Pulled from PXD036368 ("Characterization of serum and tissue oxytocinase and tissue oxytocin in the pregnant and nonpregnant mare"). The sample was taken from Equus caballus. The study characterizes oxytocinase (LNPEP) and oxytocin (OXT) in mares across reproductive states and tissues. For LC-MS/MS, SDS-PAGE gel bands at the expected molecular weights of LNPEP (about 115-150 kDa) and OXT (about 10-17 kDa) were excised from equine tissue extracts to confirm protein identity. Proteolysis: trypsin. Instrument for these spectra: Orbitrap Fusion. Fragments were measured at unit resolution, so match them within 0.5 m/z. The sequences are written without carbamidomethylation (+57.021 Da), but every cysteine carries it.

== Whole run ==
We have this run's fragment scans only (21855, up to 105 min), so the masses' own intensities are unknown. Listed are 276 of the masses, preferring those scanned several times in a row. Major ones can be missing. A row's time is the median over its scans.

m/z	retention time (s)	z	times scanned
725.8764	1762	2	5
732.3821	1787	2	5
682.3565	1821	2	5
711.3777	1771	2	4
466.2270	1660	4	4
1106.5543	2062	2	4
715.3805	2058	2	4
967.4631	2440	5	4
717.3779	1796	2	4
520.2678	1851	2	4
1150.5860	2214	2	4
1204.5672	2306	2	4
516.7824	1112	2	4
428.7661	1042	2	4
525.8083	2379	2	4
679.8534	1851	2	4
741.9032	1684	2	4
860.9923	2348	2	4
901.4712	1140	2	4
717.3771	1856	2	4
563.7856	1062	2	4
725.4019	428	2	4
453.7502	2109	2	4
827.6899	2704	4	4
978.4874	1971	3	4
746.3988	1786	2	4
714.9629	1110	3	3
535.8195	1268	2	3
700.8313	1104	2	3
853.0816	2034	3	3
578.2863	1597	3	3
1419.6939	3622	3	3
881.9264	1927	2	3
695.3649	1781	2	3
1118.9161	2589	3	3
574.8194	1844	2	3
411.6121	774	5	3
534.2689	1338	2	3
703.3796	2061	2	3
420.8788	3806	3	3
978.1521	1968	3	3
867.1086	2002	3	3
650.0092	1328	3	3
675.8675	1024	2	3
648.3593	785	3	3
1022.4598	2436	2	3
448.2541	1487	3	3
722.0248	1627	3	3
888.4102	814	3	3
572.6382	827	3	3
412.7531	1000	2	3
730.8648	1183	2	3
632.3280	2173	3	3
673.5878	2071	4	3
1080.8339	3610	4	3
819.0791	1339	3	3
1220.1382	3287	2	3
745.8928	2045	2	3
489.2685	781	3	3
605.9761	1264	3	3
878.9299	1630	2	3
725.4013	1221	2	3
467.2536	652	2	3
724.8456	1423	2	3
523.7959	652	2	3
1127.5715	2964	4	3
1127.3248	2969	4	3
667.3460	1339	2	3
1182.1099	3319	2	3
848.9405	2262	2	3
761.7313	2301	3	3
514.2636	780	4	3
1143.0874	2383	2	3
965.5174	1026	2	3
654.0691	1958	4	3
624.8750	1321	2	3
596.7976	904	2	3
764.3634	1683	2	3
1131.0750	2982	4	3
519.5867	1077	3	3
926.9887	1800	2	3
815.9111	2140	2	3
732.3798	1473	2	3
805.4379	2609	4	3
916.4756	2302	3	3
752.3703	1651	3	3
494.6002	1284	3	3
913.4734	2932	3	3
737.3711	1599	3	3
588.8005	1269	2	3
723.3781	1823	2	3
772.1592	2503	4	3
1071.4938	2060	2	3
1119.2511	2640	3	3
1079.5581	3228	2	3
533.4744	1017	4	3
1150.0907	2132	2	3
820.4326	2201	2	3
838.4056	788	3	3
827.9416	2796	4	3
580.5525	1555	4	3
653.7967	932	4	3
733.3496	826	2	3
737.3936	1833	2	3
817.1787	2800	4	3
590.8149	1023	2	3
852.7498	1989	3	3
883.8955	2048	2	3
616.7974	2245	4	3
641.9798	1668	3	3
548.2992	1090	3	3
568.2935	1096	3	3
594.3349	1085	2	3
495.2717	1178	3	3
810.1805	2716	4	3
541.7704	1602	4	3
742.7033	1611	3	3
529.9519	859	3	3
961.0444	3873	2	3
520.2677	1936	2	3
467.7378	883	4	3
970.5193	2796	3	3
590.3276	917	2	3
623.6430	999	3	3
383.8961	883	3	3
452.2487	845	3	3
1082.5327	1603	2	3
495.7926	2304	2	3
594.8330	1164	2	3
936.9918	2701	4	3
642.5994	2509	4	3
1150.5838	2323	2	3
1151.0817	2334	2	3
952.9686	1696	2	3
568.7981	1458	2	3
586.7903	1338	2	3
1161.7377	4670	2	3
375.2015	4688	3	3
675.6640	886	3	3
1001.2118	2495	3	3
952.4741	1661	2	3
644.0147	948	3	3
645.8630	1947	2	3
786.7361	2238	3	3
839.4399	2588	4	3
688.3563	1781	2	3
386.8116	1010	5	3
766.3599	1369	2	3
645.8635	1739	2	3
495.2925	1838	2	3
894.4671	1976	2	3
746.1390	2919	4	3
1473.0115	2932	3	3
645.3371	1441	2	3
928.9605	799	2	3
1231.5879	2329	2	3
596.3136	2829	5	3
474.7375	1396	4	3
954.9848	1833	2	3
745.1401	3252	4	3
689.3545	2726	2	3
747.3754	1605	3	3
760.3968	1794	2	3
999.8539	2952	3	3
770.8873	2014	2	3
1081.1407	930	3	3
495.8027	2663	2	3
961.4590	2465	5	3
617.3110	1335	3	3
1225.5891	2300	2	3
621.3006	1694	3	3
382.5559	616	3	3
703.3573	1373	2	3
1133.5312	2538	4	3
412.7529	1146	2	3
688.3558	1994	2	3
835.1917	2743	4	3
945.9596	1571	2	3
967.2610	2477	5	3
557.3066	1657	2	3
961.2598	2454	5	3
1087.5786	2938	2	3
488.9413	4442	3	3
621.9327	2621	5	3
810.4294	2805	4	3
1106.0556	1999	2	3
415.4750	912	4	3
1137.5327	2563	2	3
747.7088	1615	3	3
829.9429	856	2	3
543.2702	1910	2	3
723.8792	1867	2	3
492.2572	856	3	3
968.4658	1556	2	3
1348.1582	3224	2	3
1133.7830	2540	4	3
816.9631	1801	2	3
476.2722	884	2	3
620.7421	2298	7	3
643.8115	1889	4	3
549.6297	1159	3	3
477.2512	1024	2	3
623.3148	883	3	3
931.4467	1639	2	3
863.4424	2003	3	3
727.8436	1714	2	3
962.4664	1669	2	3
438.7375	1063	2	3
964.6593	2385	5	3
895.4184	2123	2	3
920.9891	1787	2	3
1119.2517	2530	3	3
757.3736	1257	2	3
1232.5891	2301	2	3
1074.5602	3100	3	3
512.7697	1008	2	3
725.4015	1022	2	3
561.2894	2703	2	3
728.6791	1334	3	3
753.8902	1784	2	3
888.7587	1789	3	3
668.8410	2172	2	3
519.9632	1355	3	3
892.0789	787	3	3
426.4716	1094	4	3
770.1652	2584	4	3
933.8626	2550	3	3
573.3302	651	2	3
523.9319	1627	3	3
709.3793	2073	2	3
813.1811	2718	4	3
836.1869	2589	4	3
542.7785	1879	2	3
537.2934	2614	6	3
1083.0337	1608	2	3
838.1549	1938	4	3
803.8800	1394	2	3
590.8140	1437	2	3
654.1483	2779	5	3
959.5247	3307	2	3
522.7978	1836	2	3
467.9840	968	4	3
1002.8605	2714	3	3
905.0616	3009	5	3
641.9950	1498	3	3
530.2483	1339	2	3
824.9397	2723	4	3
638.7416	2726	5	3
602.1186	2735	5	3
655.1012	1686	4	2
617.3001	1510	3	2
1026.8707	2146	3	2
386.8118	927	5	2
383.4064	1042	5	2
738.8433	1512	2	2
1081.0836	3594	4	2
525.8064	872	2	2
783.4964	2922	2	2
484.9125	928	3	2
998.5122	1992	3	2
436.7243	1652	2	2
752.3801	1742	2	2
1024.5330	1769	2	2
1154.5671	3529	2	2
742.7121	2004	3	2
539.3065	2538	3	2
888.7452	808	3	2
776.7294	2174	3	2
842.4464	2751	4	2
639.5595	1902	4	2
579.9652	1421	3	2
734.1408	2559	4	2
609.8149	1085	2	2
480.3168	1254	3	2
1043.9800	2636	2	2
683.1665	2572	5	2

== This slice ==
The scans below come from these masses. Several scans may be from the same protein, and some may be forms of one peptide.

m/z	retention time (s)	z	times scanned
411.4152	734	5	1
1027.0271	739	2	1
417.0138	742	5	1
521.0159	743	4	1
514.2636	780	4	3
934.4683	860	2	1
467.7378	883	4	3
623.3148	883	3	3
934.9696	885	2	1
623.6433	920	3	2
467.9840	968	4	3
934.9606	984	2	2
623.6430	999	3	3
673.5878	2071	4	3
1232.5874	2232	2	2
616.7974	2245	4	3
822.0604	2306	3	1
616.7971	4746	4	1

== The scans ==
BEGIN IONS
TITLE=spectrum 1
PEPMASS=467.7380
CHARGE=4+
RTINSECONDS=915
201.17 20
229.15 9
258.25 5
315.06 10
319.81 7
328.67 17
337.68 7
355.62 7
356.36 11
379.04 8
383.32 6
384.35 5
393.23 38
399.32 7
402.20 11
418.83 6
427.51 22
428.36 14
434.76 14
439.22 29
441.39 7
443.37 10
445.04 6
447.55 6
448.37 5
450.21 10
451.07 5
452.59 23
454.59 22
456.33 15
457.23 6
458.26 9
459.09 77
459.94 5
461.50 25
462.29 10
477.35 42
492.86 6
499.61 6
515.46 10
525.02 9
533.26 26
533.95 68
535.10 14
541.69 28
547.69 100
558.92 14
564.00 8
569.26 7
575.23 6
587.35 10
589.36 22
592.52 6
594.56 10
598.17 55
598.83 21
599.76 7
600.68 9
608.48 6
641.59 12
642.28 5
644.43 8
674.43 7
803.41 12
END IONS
Top candidate: DLKETSEIVHNGNHFK
Match probability: 99%
Protein: Fatty acid-binding protein, liver (FABP1, F6UL59)
Marked peaks:
* 533.26 = y9++
* 598.17 = y10++
* 641.59 = y11++
* 547.69 = y14+++
* 229.15 = b2
* 587.35 = b5
* 674.43 = b6
* 337.68 = b6++
* 803.41 = b7
* 402.20 = b7++
* 459.09 = b8++
* 569.26 = b5-H2O
* 201.17 = a2

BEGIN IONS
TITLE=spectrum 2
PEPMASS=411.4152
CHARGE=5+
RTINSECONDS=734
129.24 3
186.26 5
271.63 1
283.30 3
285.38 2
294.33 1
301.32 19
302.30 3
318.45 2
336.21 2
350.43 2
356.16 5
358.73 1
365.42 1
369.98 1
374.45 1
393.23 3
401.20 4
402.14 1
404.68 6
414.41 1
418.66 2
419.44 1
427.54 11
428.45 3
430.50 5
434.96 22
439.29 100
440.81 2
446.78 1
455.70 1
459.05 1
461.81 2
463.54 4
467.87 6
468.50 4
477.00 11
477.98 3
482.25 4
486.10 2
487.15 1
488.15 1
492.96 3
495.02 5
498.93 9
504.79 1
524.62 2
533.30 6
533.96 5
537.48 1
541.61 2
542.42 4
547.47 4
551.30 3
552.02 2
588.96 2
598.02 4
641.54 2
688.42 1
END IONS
Relative to scan 1, the neutral mass is about 185.12 Da heavier. Recurring here: that scan's y10++ and y11++. Moved by the same mass, divided by the ion's charge: that scan's b7++ to 495.02 (b9++ here).
Top candidate: GKDLKETSEIVHNGNHFK
Match probability: 99%
Protein: Fatty acid-binding protein, liver (FABP1, F6UL59)
Marked peaks:
* 427.54 = y7++
* 477.00 = y8++
* 598.02 = y10++
* 641.54 = y11++
* 186.26 = b2
* 301.32 = b3
* 542.42 = b5
* 495.02 = b9++
* 129.24 = y1-H2O
* 498.93 = y13-H2O+++
* 283.30 = b3-H2O

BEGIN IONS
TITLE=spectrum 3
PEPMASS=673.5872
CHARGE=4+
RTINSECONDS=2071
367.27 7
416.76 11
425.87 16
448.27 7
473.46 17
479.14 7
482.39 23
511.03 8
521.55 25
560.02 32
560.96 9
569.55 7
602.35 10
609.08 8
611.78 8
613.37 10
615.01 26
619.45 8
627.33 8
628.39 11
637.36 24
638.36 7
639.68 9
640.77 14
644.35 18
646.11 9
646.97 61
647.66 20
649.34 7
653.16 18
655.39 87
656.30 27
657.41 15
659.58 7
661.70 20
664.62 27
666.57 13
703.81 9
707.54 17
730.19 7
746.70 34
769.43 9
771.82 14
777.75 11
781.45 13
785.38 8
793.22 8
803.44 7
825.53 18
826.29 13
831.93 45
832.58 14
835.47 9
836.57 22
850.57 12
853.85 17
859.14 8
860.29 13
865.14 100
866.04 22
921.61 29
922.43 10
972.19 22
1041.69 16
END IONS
Top candidate: VVHHEFTLGEEFELESFTGEKVK
Match probability: 99%
Protein: Fatty acid-binding protein, liver (FABP1, F6UL59)
Marked peaks:
* 661.70 = y6
* 569.55 = y10++
* 707.54 = y12++
* 836.57 = y14++
* 921.61 = y16++
* 972.19 = y17++
* 831.93 = y21+++
* 473.46 = b4
* 602.35 = b5
* 850.57 = b7
* 425.87 = b7++
* 482.39 = b8++
* 511.03 = b9++
* 832.58 = b7-H2O
* 865.14 = y15++ or y22+++

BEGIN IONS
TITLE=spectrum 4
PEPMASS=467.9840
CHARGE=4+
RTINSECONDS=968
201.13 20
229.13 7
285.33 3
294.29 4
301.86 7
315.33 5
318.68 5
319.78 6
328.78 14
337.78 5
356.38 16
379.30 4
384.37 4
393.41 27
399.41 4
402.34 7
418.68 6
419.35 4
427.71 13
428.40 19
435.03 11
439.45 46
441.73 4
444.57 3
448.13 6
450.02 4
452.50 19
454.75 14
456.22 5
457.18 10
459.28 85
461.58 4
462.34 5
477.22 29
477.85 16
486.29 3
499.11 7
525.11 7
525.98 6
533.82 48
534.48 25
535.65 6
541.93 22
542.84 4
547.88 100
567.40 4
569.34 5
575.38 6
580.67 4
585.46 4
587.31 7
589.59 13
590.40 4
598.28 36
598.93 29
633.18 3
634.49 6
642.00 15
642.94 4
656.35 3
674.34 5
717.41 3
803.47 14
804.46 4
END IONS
Relative to scan 1, the neutral mass is about 0.98 Da heavier. Shared peaks include that scan's b2, b5, b6, b7, y10++, y11++ and y14+++.
Top candidate: DLKETSEIVHN(deam)GNHFK
Match probability: 90%
Other candidates: DLKETSEIVHNGN(deam)HFK (prob. 5%)
These differ only in where the modification sits.
Protein: Fatty acid-binding protein, liver (FABP1, F6UL59)
Marked peaks (best match):
* 717.41 = y6
* 427.71 = y7++
* 477.22 = y8++
* 533.82 = y9++
* 356.38 = y9+++
* 598.28 = y10++
* 642.00 = y11++
* 547.88 = y14+++
* 229.13 = b2
* 486.29 = b4
* 587.31 = b5
* 674.34 = b6
* 803.47 = b7
* 656.35 = b6-H2O
* 201.13 = a2
* 804.46 = b7 M+1

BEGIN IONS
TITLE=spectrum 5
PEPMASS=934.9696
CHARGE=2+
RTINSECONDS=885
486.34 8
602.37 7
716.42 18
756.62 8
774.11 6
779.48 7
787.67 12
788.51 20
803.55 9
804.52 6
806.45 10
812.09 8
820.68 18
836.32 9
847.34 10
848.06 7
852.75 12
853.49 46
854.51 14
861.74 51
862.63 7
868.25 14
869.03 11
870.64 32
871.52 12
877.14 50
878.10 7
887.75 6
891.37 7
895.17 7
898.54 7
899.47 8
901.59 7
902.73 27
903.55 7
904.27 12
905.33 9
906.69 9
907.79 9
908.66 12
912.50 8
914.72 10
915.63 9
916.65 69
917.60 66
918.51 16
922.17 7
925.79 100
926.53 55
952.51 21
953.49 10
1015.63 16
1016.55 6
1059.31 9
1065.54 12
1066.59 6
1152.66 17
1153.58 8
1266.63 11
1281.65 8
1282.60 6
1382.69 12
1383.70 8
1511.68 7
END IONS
Top candidate: DLKETSEIVHNGNHFK selected as M+1
Match probability: 99%
Protein: Fatty acid-binding protein, liver (FABP1, F6UL59)
Marked peaks:
* 602.37 = y5
* 716.42 = y6
* 853.49 = y7
* 952.51 = y8
* 1065.54 = y9
* 1281.65 = y11
* 1382.69 = y12
* 1511.68 = y13
* 756.62 = y13++
* 820.68 = y14++
* 877.14 = y15++
* 486.34 = b4
* 803.55 = b7
* 916.65 = b8
* 1015.63 = b9
* 1152.66 = b10
* 1266.63 = b11
* 861.74 = b15++
* 898.54 = b8-H2O
* 899.47 = b8-NH3
* 925.79 = precursor-H2O++
* 804.52 = b7 M+1
* 854.51 = y7 M+1
* 953.49 = y8 M+1
* 1016.55 = b9 M+1
* 1066.59 = y9 M+1
* 1153.58 = b10 M+1
* 1282.60 = y11 M+1
* 1383.70 = y12 M+1

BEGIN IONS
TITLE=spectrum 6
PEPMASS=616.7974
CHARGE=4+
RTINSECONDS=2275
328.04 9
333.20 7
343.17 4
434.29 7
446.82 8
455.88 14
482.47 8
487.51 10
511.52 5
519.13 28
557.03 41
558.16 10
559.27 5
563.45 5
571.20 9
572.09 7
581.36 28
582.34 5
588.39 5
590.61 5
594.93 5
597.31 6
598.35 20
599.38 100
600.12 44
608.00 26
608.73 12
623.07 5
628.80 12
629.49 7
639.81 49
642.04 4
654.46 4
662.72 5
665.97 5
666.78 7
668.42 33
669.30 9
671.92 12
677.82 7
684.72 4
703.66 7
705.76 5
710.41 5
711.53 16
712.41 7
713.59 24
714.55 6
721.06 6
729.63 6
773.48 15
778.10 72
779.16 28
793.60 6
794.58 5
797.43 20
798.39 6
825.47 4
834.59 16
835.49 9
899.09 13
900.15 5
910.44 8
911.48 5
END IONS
Against scan 3, the neutral mass is about 227.16 Da lighter. Recurring here: that scan's b8++. Shifted by that mass, divided by the ion's charge: that scan's y6 to 434.29 (y4 here), y10++ to 455.88 (y8++ here).
Top candidate: VVHHEFTLGEEFELESFTGEK
Match probability: 99%
Protein: Fatty acid-binding protein, liver (FABP1, F6UL59)
Marked peaks:
* 333.20 = y3
* 434.29 = y4
* 581.36 = y5
* 668.42 = y6
* 797.43 = y7
* 910.44 = y8
* 455.88 = y8++
* 482.47 = b8++
* 639.81 = b11++
* 713.59 = b12++
* 778.10 = b13++
* 519.13 = b13+++
* 834.59 = b14++
* 557.03 = b14+++
* 899.09 = b15++
* 600.12 = b15+++
* 628.80 = b16+++
* 711.53 = b18+++
* 582.34 = y5 M+1
* 669.30 = y6 M+1
* 798.39 = y7 M+1
* 911.48 = y8 M+1

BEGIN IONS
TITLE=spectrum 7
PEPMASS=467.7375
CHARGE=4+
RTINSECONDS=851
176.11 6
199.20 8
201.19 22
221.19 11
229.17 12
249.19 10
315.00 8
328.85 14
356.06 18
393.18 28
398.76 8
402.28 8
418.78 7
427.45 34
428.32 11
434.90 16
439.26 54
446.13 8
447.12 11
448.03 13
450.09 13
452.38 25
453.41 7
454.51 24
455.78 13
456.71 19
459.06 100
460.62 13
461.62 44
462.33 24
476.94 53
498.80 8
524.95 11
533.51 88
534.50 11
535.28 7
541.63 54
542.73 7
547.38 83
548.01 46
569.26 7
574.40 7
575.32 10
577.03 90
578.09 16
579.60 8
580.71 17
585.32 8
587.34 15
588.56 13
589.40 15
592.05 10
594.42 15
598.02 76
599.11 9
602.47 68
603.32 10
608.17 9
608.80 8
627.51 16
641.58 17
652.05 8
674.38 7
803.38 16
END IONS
The same precursor as scan 1. The peaks in common include that scan's b6, b7, b7++, b8++, y9++, y10++, y11++ and y14+++.
Top candidate: DLKETSEIVHNGNHFK
Match probability: 99%
Protein: Fatty acid-binding protein, liver (FABP1, F6UL59)
Marked peaks:
* 602.47 = y5
* 427.45 = y7++
* 476.94 = y8++
* 533.51 = y9++
* 356.06 = y9+++
* 598.02 = y10++
* 641.58 = y11++
* 461.62 = y12+++
* 547.38 = y14+++
* 229.17 = b2
* 587.34 = b5
* 674.38 = b6
* 803.38 = b7
* 402.28 = b7++
* 459.06 = b8++
* 577.03 = b10++
* 569.26 = b5-H2O
* 201.19 = a2
* 585.32 = y5-NH3 or y15+++
* 603.32 = y5 M+1

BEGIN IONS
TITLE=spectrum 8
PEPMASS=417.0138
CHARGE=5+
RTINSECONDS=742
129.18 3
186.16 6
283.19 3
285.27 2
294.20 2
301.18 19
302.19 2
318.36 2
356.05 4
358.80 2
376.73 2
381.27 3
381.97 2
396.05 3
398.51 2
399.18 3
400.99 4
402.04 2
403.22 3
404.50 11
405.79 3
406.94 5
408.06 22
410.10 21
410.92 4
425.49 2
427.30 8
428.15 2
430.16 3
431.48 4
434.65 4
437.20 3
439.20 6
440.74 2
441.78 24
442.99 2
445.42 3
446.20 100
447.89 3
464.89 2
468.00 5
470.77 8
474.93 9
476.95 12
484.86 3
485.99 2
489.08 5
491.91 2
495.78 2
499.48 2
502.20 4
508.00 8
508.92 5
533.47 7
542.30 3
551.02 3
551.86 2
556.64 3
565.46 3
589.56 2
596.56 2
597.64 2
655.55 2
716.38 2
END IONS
Top candidate: GKDLKETS(fo)EIVHNGNHFK
Match probability: 50%
Other candidates: GKDLKET(fo)SEIVHNGNHFK (prob. 30%); something else (prob. 20%)
These differ only in where the modification sits.
Protein: Fatty acid-binding protein, liver (FABP1, F6UL59), if the peptide is right
Marked peaks (best match):
* 476.95 = y8++
* 186.16 = b2
* 301.18 = b3
* 542.30 = b5

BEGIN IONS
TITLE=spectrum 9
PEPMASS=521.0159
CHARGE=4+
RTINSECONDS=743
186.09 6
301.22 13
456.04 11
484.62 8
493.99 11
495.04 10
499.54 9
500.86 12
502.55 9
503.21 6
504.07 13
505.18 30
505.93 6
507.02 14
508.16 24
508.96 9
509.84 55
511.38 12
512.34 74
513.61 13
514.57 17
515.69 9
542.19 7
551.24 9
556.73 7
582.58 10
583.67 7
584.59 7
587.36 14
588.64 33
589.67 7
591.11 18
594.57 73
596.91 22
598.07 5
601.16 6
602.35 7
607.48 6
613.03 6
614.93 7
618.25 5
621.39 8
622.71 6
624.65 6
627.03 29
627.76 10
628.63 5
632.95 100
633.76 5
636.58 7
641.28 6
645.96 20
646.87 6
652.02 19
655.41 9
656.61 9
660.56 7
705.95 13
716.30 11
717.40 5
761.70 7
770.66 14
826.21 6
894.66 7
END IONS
Top candidate: GKDLKETS(fo)EIVHNGNHFK
Match probability: 45%
Other candidates: GKDLKET(fo)SEIVHNGNHFK (prob. 40%); something else (prob. 15%)
These differ only in where the modification sits.
Protein: Fatty acid-binding protein, liver (FABP1, F6UL59)
Marked peaks (best match):
* 602.35 = y5
* 716.30 = y6
* 655.41 = y11++
* 705.95 = y12++
* 770.66 = y13++
* 594.57 = y15+++
* 632.95 = y16+++
* 186.09 = b2
* 301.22 = b3
* 542.19 = b5
* 614.93 = b11++
* 456.04 = b12+++
* 894.66 = b16++
* 596.91 = b16+++
* 645.96 = b17+++
* 717.40 = y6 M+1

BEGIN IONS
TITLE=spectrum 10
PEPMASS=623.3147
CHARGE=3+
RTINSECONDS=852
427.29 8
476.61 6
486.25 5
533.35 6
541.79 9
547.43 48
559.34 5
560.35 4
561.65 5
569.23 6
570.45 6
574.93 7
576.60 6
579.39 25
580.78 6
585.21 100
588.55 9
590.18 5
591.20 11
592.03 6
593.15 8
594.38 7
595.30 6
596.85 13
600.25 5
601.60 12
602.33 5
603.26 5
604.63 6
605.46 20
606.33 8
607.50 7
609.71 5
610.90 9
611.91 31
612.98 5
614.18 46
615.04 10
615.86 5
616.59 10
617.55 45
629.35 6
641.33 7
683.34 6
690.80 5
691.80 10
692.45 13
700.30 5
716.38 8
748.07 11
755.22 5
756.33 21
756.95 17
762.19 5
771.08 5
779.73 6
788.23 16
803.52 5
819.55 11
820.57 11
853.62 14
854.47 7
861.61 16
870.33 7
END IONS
The same neutral mass as scan 7, at another charge and at about the same time. Shared peaks include scan 7's b7, y5, y7++ and y14+++.
Top candidate: DLKETSEIVHNGNHFK
Match probability: 99%
Protein: Fatty acid-binding protein, liver (FABP1, F6UL59)
Marked peaks:
* 602.33 = y5
* 716.38 = y6
* 427.29 = y7++
* 691.80 = y12++
* 756.33 = y13++
* 547.43 = y14+++
* 585.21 = y15+++
* 486.25 = b4
* 803.52 = b7
* 788.23 = b14++
* 861.61 = b15++
* 617.55 = precursor-H2O+++

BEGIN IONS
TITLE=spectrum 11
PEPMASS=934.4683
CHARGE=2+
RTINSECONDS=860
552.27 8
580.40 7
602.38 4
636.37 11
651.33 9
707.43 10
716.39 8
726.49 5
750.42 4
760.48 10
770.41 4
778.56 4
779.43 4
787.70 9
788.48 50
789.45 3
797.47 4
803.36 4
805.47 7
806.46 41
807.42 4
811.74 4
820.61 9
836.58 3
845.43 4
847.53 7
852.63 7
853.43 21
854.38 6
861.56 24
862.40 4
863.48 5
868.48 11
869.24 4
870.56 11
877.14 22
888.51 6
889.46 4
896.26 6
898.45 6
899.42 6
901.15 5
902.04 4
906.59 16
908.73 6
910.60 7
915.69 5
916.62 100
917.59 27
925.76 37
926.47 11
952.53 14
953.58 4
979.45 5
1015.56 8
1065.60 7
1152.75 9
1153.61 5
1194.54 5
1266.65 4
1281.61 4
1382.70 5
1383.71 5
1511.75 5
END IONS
The same neutral mass as scan 10, in a different charge state and at about the same time. The peaks in common include scan 10's b7, b15++, y5 and y6.
Top candidate: DLKETSEIVHNGNHFK
Match probability: 99%
Protein: Fatty acid-binding protein, liver (FABP1, F6UL59)
Marked peaks:
* 602.38 = y5
* 716.39 = y6
* 853.43 = y7
* 952.53 = y8
* 1065.60 = y9
* 1194.54 = y10
* 1281.61 = y11
* 1382.70 = y12
* 1511.75 = y13
* 820.61 = y14++
* 877.14 = y15++
* 803.36 = b7
* 916.62 = b8
* 1015.56 = b9
* 1152.75 = b10
* 1266.65 = b11
* 861.56 = b15++
* 898.45 = b8-H2O
* 899.42 = b8-NH3
* 888.51 = a8
* 925.76 = precursor-H2O++
* 854.38 = y7 M+1
* 917.59 = b8 M+1
* 953.58 = y8 M+1
* 1153.61 = b10 M+1
* 1383.71 = y12 M+1

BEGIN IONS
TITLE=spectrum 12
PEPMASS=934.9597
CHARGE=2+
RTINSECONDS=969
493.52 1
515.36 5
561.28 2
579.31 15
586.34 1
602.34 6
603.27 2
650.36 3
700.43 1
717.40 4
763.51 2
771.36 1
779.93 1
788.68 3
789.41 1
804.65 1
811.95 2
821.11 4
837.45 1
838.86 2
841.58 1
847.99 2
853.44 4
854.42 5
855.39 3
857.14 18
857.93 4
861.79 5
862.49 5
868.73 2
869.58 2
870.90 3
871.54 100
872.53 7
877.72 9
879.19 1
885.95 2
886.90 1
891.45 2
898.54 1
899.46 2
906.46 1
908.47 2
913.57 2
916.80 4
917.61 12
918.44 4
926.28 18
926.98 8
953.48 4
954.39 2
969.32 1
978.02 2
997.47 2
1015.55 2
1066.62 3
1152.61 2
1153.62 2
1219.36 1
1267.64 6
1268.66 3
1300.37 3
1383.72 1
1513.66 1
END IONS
Compared with scan 11, the neutral mass is about 0.98 Da heavier. Shared peaks include scan 11's b9, b10 and y5.
Top candidate: DLKETSEIVHN(deam)GNHFK
Match probability: 95%
Protein: Fatty acid-binding protein, liver (FABP1, F6UL59)
Marked peaks:
* 602.34 = y5
* 717.40 = y6
* 854.42 = y7
* 953.48 = y8
* 1066.62 = y9
* 821.11 = y14++
* 877.72 = y15++
* 1015.55 = b9
* 1152.61 = b10
* 1267.64 = b11
* 899.46 = b8-NH3
* 926.28 = precursor-H2O++
* 603.27 = y5 M+1
* 855.39 = y7 M+1
* 954.39 = y8 M+1
* 1268.66 = b11 M+1

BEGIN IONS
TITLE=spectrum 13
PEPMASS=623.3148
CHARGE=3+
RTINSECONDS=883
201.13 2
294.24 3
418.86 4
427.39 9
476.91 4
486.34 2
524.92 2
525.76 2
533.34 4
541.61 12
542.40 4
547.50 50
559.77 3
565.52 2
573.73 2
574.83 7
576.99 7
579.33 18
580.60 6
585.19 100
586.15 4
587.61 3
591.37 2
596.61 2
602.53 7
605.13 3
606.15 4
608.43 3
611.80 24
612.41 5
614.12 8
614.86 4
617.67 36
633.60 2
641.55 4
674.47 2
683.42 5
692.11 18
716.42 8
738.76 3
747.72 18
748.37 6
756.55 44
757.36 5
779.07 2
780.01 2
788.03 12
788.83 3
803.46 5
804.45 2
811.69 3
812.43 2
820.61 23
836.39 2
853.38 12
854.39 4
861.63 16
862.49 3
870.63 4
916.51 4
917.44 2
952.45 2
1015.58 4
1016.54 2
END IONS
Same precursor as scan 10. Recurring here: that scan's b14++, b15++, y6, y7++, y12++, y13++, y14+++ and y15+++.
Top candidate: DLKETSEIVHNGNHFK
Match probability: 99%
Protein: Fatty acid-binding protein, liver (FABP1, F6UL59)
Marked peaks:
* 716.42 = y6
* 853.38 = y7
* 427.39 = y7++
* 952.45 = y8
* 476.91 = y8++
* 533.34 = y9++
* 641.55 = y11++
* 692.11 = y12++
* 756.55 = y13++
* 820.61 = y14++
* 547.50 = y14+++
* 585.19 = y15+++
* 486.34 = b4
* 674.47 = b6
* 803.46 = b7
* 916.51 = b8
* 1015.58 = b9
* 576.99 = b10++
* 788.03 = b14++
* 861.63 = b15++
* 747.72 = y13-H2O++
* 541.61 = y14-H2O+++
* 617.67 = precursor-H2O+++
* 804.45 = b7 M+1
* 854.39 = y7 M+1
* 917.44 = b8 M+1
* 1016.54 = b9 M+1

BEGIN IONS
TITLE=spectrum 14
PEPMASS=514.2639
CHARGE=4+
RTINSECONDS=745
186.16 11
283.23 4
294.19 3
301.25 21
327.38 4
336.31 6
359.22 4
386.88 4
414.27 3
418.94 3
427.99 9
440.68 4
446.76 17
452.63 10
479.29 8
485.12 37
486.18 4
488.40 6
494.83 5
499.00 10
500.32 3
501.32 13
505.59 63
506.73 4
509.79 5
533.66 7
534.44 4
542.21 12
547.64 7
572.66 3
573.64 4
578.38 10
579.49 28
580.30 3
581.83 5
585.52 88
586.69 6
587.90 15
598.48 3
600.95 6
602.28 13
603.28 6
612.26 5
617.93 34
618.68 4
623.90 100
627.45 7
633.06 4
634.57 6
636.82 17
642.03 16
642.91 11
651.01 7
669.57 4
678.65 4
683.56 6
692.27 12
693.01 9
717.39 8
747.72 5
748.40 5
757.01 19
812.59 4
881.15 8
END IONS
Relative to scan 2, the neutral mass is about 0.99 Da heavier. The peaks in common include that scan's b2, b3, b9++, y7++, y10++ and y11++.
Top candidate: GKDLKETSEIVHN(deam)GNHFK
Match probability: 85%
Other candidates: GKDLKETSEIVHNGN(deam)HFK (prob. 10%)
These differ only in where the modification sits.
Protein: Fatty acid-binding protein, liver (FABP1, F6UL59)
Marked peaks (best match):
* 294.19 = y2
* 602.28 = y5
* 717.39 = y6
* 427.99 = y7++
* 598.48 = y10++
* 642.03 = y11++
* 692.27 = y12++
* 757.01 = y13++
* 585.52 = y15+++
* 623.90 = y16+++
* 186.16 = b2
* 301.25 = b3
* 494.83 = b9++
* 600.95 = b11++
* 669.57 = b12++
* 446.76 = b12+++
* 485.12 = b13+++
* 881.15 = b16++
* 587.90 = b16+++
* 636.82 = b17+++
* 283.23 = b3-H2O
* 603.28 = y5 M+1

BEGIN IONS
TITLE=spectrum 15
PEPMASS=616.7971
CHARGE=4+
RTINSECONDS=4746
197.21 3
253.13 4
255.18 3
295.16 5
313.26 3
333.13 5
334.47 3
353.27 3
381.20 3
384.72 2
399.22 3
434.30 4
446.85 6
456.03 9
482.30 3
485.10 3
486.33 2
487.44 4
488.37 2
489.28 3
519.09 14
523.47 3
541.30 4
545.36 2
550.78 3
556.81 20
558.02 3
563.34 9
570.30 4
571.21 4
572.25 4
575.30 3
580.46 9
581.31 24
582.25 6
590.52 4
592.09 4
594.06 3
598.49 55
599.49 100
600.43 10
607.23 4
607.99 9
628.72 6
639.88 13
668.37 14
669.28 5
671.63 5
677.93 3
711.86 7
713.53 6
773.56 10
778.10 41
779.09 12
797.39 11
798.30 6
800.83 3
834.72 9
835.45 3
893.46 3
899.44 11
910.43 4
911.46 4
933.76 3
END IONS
The same precursor as scan 6, but 41 min later. Shared peaks include that scan's b14+++, y3, y4, y5, y6, y7, y8 and y8++.
Top candidate: VVHHEFTLGEEFELESFTGEK
Match probability: 99%
Protein: Fatty acid-binding protein, liver (FABP1, F6UL59)
Marked peaks:
* 333.13 = y3
* 434.30 = y4
* 581.31 = y5
* 668.37 = y6
* 797.39 = y7
* 910.43 = y8
* 456.03 = y8++
* 639.88 = b11++
* 778.10 = b13++
* 519.09 = b13+++
* 834.72 = b14++
* 556.81 = b14+++
* 599.49 = b15+++
* 773.56 = b20+++
* 563.34 = y5-H2O
* 582.25 = y5 M+1
* 669.28 = y6 M+1
* 798.30 = y7 M+1

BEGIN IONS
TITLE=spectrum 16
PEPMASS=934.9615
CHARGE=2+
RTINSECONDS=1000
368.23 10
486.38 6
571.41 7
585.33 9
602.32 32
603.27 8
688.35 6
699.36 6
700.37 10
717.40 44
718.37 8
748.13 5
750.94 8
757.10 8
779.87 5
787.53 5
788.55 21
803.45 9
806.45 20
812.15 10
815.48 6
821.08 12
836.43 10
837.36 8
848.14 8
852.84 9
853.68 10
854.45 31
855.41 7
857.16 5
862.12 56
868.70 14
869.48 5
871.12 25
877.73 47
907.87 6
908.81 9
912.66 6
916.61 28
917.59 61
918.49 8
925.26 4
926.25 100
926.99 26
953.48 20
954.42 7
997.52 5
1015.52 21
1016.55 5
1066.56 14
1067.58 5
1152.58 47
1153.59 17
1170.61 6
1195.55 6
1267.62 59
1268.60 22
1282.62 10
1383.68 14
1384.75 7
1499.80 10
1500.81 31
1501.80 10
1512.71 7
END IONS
Same neutral mass as scan 4, in a different charge state. The peaks in common include that scan's b4, b7 and y6.
Top candidate: DLKETSEIVHN(deam)GNHFK
Match probability: 95%
Protein: Fatty acid-binding protein, liver (FABP1, F6UL59)
Marked peaks:
* 602.32 = y5
* 717.40 = y6
* 854.45 = y7
* 953.48 = y8
* 1066.56 = y9
* 1195.55 = y10
* 1282.62 = y11
* 1383.68 = y12
* 1512.71 = y13
* 757.10 = y13++
* 821.08 = y14++
* 877.73 = y15++
* 486.38 = b4
* 803.45 = b7
* 916.61 = b8
* 1015.52 = b9
* 1152.58 = b10
* 1267.62 = b11
* 788.55 = b14++
* 862.12 = b15++
* 585.33 = y5-NH3
* 699.36 = y6-H2O
* 700.37 = y6-NH3
* 836.43 = y7-H2O
* 812.15 = y14-H2O++
* 868.70 = y15-H2O++
* 997.52 = b9-H2O
* 926.25 = precursor-H2O++
* 603.27 = y5 M+1
* 718.37 = y6 M+1
* 855.41 = y7 M+1
* 954.42 = y8 M+1
* 1016.55 = b9 M+1
* 1067.58 = y9 M+1
* 1153.59 = b10 M+1
* 1268.60 = b11 M+1
* 1384.75 = y12 M+1

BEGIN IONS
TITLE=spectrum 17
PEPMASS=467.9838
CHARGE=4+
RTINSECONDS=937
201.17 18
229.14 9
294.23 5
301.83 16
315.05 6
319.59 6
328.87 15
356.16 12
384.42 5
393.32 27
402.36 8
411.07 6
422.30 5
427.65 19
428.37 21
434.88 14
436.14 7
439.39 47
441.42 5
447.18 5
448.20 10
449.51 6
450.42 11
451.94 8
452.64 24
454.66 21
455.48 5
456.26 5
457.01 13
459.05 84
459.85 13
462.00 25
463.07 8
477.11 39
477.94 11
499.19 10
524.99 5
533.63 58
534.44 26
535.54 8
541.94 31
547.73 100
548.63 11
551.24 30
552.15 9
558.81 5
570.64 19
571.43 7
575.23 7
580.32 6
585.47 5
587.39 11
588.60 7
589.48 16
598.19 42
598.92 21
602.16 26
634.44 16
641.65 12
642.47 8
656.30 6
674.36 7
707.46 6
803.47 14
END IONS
Same precursor as scan 4. Recurring here: scan 4's b5, b6, b7, y7++, y8++, y9++, y10++ and y14+++.
Top candidate: DLKETSEIVHN(deam)GNHFK
Match probability: 95%
Protein: Fatty acid-binding protein, liver (FABP1, F6UL59)
Marked peaks:
* 602.16 = y5
* 301.83 = y5++
* 427.65 = y7++
* 477.11 = y8++
* 533.63 = y9++
* 598.19 = y10++
* 462.00 = y12+++
* 547.73 = y14+++
* 229.14 = b2
* 587.39 = b5
* 674.36 = b6
* 803.47 = b7
* 459.05 = b8++
* 634.44 = b11++
* 656.30 = b6-H2O
* 201.17 = a2

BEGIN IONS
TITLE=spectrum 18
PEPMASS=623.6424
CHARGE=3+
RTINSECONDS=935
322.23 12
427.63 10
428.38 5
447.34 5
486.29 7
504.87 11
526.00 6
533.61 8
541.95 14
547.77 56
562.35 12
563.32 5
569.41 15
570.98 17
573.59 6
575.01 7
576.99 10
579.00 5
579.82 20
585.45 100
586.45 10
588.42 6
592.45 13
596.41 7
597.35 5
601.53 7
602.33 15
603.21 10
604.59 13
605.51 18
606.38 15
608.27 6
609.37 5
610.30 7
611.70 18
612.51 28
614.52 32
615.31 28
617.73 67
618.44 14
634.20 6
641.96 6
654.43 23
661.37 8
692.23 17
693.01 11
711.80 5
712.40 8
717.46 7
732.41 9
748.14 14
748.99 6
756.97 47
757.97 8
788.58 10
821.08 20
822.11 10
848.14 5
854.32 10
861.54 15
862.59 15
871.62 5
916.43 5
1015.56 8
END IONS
The same neutral mass as scan 12, in a different charge state. The peaks in common include scan 12's b9, y5, y6, y7 and y14++.
Top candidate: DLKETSEIVHN(deam)GNHFK
Match probability: 90%
Other candidates: DLKETSEIVHNGN(deam)HFK (prob. 5%)
These differ only in where the modification sits.
Protein: Fatty acid-binding protein, liver (FABP1, F6UL59)
Marked peaks (best match):
* 602.33 = y5
* 717.46 = y6
* 854.32 = y7
* 641.96 = y11++
* 692.23 = y12++
* 756.97 = y13++
* 821.08 = y14++
* 547.77 = y14+++
* 585.45 = y15+++
* 486.29 = b4
* 916.43 = b8
* 1015.56 = b9
* 576.99 = b10++
* 788.58 = b14++
* 617.73 = precursor-H2O+++

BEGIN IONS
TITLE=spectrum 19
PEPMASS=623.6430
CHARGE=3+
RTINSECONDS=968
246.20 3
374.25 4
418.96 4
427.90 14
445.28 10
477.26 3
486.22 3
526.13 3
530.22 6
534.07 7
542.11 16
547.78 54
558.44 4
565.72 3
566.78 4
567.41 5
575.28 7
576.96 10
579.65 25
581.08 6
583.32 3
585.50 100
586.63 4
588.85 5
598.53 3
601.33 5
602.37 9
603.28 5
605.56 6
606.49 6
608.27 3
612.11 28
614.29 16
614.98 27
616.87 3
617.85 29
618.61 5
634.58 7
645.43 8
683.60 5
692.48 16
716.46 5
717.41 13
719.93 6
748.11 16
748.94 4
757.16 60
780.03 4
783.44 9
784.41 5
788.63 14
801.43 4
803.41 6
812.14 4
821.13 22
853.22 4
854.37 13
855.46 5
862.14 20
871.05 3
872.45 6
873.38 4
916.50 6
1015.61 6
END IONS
Same neutral mass as scan 4, in a different charge state and at about the same time. Recurring here: that scan's b4, b7, y6, y7++, y8++, y9++, y10++ and y14+++.
Top candidate: DLKETSEIVHN(deam)GNHFK
Match probability: 85%
Other candidates: DLKETSEIVHNGN(deam)HFK (prob. 10%)
These differ only in where the modification sits.
Protein: Fatty acid-binding protein, liver (FABP1, F6UL59)
Marked peaks (best match):
* 602.37 = y5
* 717.41 = y6
* 854.37 = y7
* 427.90 = y7++
* 477.26 = y8++
* 534.07 = y9++
* 598.53 = y10++
* 692.48 = y12++
* 757.16 = y13++
* 821.13 = y14++
* 547.78 = y14+++
* 585.50 = y15+++
* 486.22 = b4
* 803.41 = b7
* 916.50 = b8
* 1015.61 = b9
* 576.96 = b10++
* 634.58 = b11++
* 719.93 = b13++
* 788.63 = b14++
* 862.14 = b15++
* 748.11 = y13-H2O++
* 617.85 = precursor-H2O+++
* 603.28 = y5 M+1
* 855.46 = y7 M+1

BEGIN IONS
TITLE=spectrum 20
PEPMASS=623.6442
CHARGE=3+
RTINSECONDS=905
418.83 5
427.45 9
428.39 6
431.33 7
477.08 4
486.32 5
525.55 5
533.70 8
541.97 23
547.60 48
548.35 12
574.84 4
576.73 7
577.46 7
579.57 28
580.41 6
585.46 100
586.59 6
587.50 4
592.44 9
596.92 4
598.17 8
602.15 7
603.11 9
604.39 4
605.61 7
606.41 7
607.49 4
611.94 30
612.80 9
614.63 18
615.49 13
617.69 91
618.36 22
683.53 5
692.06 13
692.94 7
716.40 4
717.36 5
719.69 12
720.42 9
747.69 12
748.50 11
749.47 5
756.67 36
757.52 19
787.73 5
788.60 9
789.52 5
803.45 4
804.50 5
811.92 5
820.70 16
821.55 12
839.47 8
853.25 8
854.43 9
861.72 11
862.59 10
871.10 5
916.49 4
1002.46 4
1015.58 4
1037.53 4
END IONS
The same neutral mass as scan 16, in a different charge state, but 2 min earlier. Recurring here: that scan's b4, b7, b8, b9, b14++, y6, y7 and y13++.
Top candidate: DLKETSEIVHN(deam)GNHFK
Match probability: 75%
Other candidates: DLKETSEIVHNGN(deam)HFK (prob. 20%)
These differ only in where the modification sits.
Protein: Fatty acid-binding protein, liver (FABP1, F6UL59)
Marked peaks (best match):
* 431.33 = y3
* 717.36 = y6
* 854.43 = y7
* 598.17 = y10++
* 756.67 = y13++
* 547.60 = y14+++
* 585.46 = y15+++
* 486.32 = b4
* 803.45 = b7
* 916.49 = b8
* 1015.58 = b9
* 788.60 = b14++
* 617.69 = precursor-H2O+++

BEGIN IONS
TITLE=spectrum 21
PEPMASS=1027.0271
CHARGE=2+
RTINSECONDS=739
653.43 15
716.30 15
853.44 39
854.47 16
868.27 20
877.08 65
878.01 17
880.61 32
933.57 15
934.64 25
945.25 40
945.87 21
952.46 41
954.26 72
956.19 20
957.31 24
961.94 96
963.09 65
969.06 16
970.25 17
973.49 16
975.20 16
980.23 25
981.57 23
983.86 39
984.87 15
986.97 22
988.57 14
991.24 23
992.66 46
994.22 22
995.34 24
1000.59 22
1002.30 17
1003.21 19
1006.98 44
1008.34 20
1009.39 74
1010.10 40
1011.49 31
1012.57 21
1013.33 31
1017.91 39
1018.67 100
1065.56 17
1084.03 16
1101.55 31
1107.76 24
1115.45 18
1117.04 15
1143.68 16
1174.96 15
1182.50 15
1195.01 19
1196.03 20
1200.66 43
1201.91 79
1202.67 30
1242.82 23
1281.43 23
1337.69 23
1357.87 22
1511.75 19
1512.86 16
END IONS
Against scan 13, this peptide measures about 185.12 Da heavier. Recurring here: scan 13's y6, y7 and y8. Shifted by that mass, divided by the ion's charge: that scan's b7 to 988.57 (b9 here), b8 to 1101.55 (b10 here), b9 to 1200.66 (b11 here), b14++ to 880.61 (b16++ here), b15++ to 954.26 (b17++ here).
Top candidate: GKDLKETSEIVHNGNHFK
Match probability: 99%
Protein: Fatty acid-binding protein, liver (FABP1, F6UL59)
Marked peaks:
* 716.30 = y6
* 853.44 = y7
* 952.46 = y8
* 1065.56 = y9
* 1511.75 = y13
* 877.08 = y15++
* 988.57 = b9
* 1101.55 = b10
* 1200.66 = b11
* 1337.69 = b12
* 880.61 = b16++
* 954.26 = b17++
* 653.43 = b6-H2O
* 1182.50 = b11-H2O
* 934.64 = y16++ or y8-H2O
* 1017.91 = precursor-H2O++
* 854.47 = y7 M+1
* 1512.86 = y13 M+1

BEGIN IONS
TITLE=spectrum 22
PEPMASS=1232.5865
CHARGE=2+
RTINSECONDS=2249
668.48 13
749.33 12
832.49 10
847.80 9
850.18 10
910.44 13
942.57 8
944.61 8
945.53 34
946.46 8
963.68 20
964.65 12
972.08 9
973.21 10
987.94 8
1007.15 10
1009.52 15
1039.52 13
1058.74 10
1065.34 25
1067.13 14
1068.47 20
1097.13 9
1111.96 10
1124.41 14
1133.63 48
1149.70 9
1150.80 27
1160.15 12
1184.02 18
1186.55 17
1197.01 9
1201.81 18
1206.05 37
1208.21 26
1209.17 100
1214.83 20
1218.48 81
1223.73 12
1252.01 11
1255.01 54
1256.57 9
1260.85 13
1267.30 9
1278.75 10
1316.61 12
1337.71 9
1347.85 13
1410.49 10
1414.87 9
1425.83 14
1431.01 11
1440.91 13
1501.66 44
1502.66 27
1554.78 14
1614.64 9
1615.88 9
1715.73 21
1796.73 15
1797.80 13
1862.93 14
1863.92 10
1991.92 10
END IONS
Top candidate: VVHHEFTLGEEFELESFTGEK
Match probability: 99%
Protein: Fatty acid-binding protein, liver (FABP1, F6UL59)
Marked peaks:
* 668.48 = y6
* 910.44 = y8
* 1039.52 = y9
* 1186.55 = y10
* 1501.66 = y13
* 1614.64 = y14
* 1715.73 = y15
* 1862.93 = y16
* 1991.92 = y17
* 1065.34 = y18++
* 1133.63 = y19++
* 749.33 = b6
* 963.68 = b8
* 1149.70 = b10
* 1278.75 = b11
* 1425.83 = b12
* 1554.78 = b13
* 1796.73 = b15
* 942.57 = b16++
* 832.49 = b7-H2O
* 945.53 = b8-H2O
* 1223.73 = precursor-H2O++
* 946.46 = b8-H2O M+1
* 964.65 = b8 M+1
* 1502.66 = y13 M+1
* 1797.80 = b15 M+1
* 1863.92 = y16 M+1

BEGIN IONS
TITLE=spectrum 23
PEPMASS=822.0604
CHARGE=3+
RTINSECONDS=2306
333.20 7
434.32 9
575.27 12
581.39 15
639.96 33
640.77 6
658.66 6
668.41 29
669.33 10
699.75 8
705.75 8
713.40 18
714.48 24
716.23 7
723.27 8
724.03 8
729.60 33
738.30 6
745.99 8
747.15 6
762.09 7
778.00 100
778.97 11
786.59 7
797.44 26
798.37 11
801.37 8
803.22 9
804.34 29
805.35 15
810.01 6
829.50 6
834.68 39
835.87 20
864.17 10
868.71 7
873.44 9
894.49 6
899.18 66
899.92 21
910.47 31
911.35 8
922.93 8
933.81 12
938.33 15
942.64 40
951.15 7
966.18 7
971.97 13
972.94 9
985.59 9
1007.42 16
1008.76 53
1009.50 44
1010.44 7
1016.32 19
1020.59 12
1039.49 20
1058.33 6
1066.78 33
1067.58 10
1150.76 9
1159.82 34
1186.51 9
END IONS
Same neutral mass as scan 15, at another charge, but 41 min earlier. Recurring here: scan 15's b13++, b14++, y3, y4, y5, y6, y7 and y8.
Top candidate: VVHHEFTLGEEFELESFTGEK
Match probability: 99%
Protein: Fatty acid-binding protein, liver (FABP1, F6UL59)
Marked peaks:
* 333.20 = y3
* 434.32 = y4
* 581.39 = y5
* 668.41 = y6
* 797.44 = y7
* 910.47 = y8
* 1039.49 = y9
* 1186.51 = y10
* 658.66 = y11++
* 1020.59 = b9
* 575.27 = b10++
* 639.96 = b11++
* 713.40 = b12++
* 778.00 = b13++
* 834.68 = b14++
* 899.18 = b15++
* 942.64 = b16++
* 1016.32 = b17++
* 1066.78 = b18++
* 1159.82 = b20++
* 1150.76 = b20-H2O++
* 669.33 = y6 M+1
* 798.37 = y7 M+1
* 911.35 = y8 M+1

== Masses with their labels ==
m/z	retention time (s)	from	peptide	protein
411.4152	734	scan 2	GKDLKETSEIVHNGNHFK	FABP1
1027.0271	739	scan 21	GKDLKETSEIVHNGNHFK	FABP1
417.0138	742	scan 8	GKDLKETS(fo)EIVHNGNHFK (only a guess)	FABP1, if the peptide is right
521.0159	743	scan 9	GKDLKETS(fo)EIVHNGNHFK (site uncertain)	FABP1
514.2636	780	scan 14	GKDLKETSEIVHN(deam)GNHFK (site uncertain)	FABP1
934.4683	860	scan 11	DLKETSEIVHNGNHFK	FABP1
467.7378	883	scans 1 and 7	DLKETSEIVHNGNHFK	FABP1
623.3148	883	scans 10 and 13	DLKETSEIVHNGNHFK	FABP1
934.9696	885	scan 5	DLKETSEIVHNGNHFK selected as M+1	FABP1
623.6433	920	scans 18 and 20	DLKETSEIVHN(deam)GNHFK (site uncertain)	FABP1
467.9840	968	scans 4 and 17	DLKETSEIVHN(deam)GNHFK	FABP1
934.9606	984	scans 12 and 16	DLKETSEIVHN(deam)GNHFK	FABP1
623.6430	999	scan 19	DLKETSEIVHN(deam)GNHFK (site uncertain)	FABP1
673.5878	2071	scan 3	VVHHEFTLGEEFELESFTGEKVK	FABP1
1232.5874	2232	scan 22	VVHHEFTLGEEFELESFTGEK	FABP1
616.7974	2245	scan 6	VVHHEFTLGEEFELESFTGEK	FABP1
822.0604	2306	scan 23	VVHHEFTLGEEFELESFTGEK	FABP1
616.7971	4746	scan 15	VVHHEFTLGEEFELESFTGEK	FABP1

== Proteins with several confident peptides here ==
- Scans 1, 2, 3, 4, 5, 6, 7, 9, 10, 11, 12, 13, 14, 15, 16, 17, 18, 19, 20, 21, 22 and 23: 4 peptides of Fatty acid-binding protein, liver (FABP1, F6UL59). These scans cover residues 32-49 and 58-80 of its 126 residues. Scan 8 may belong here too.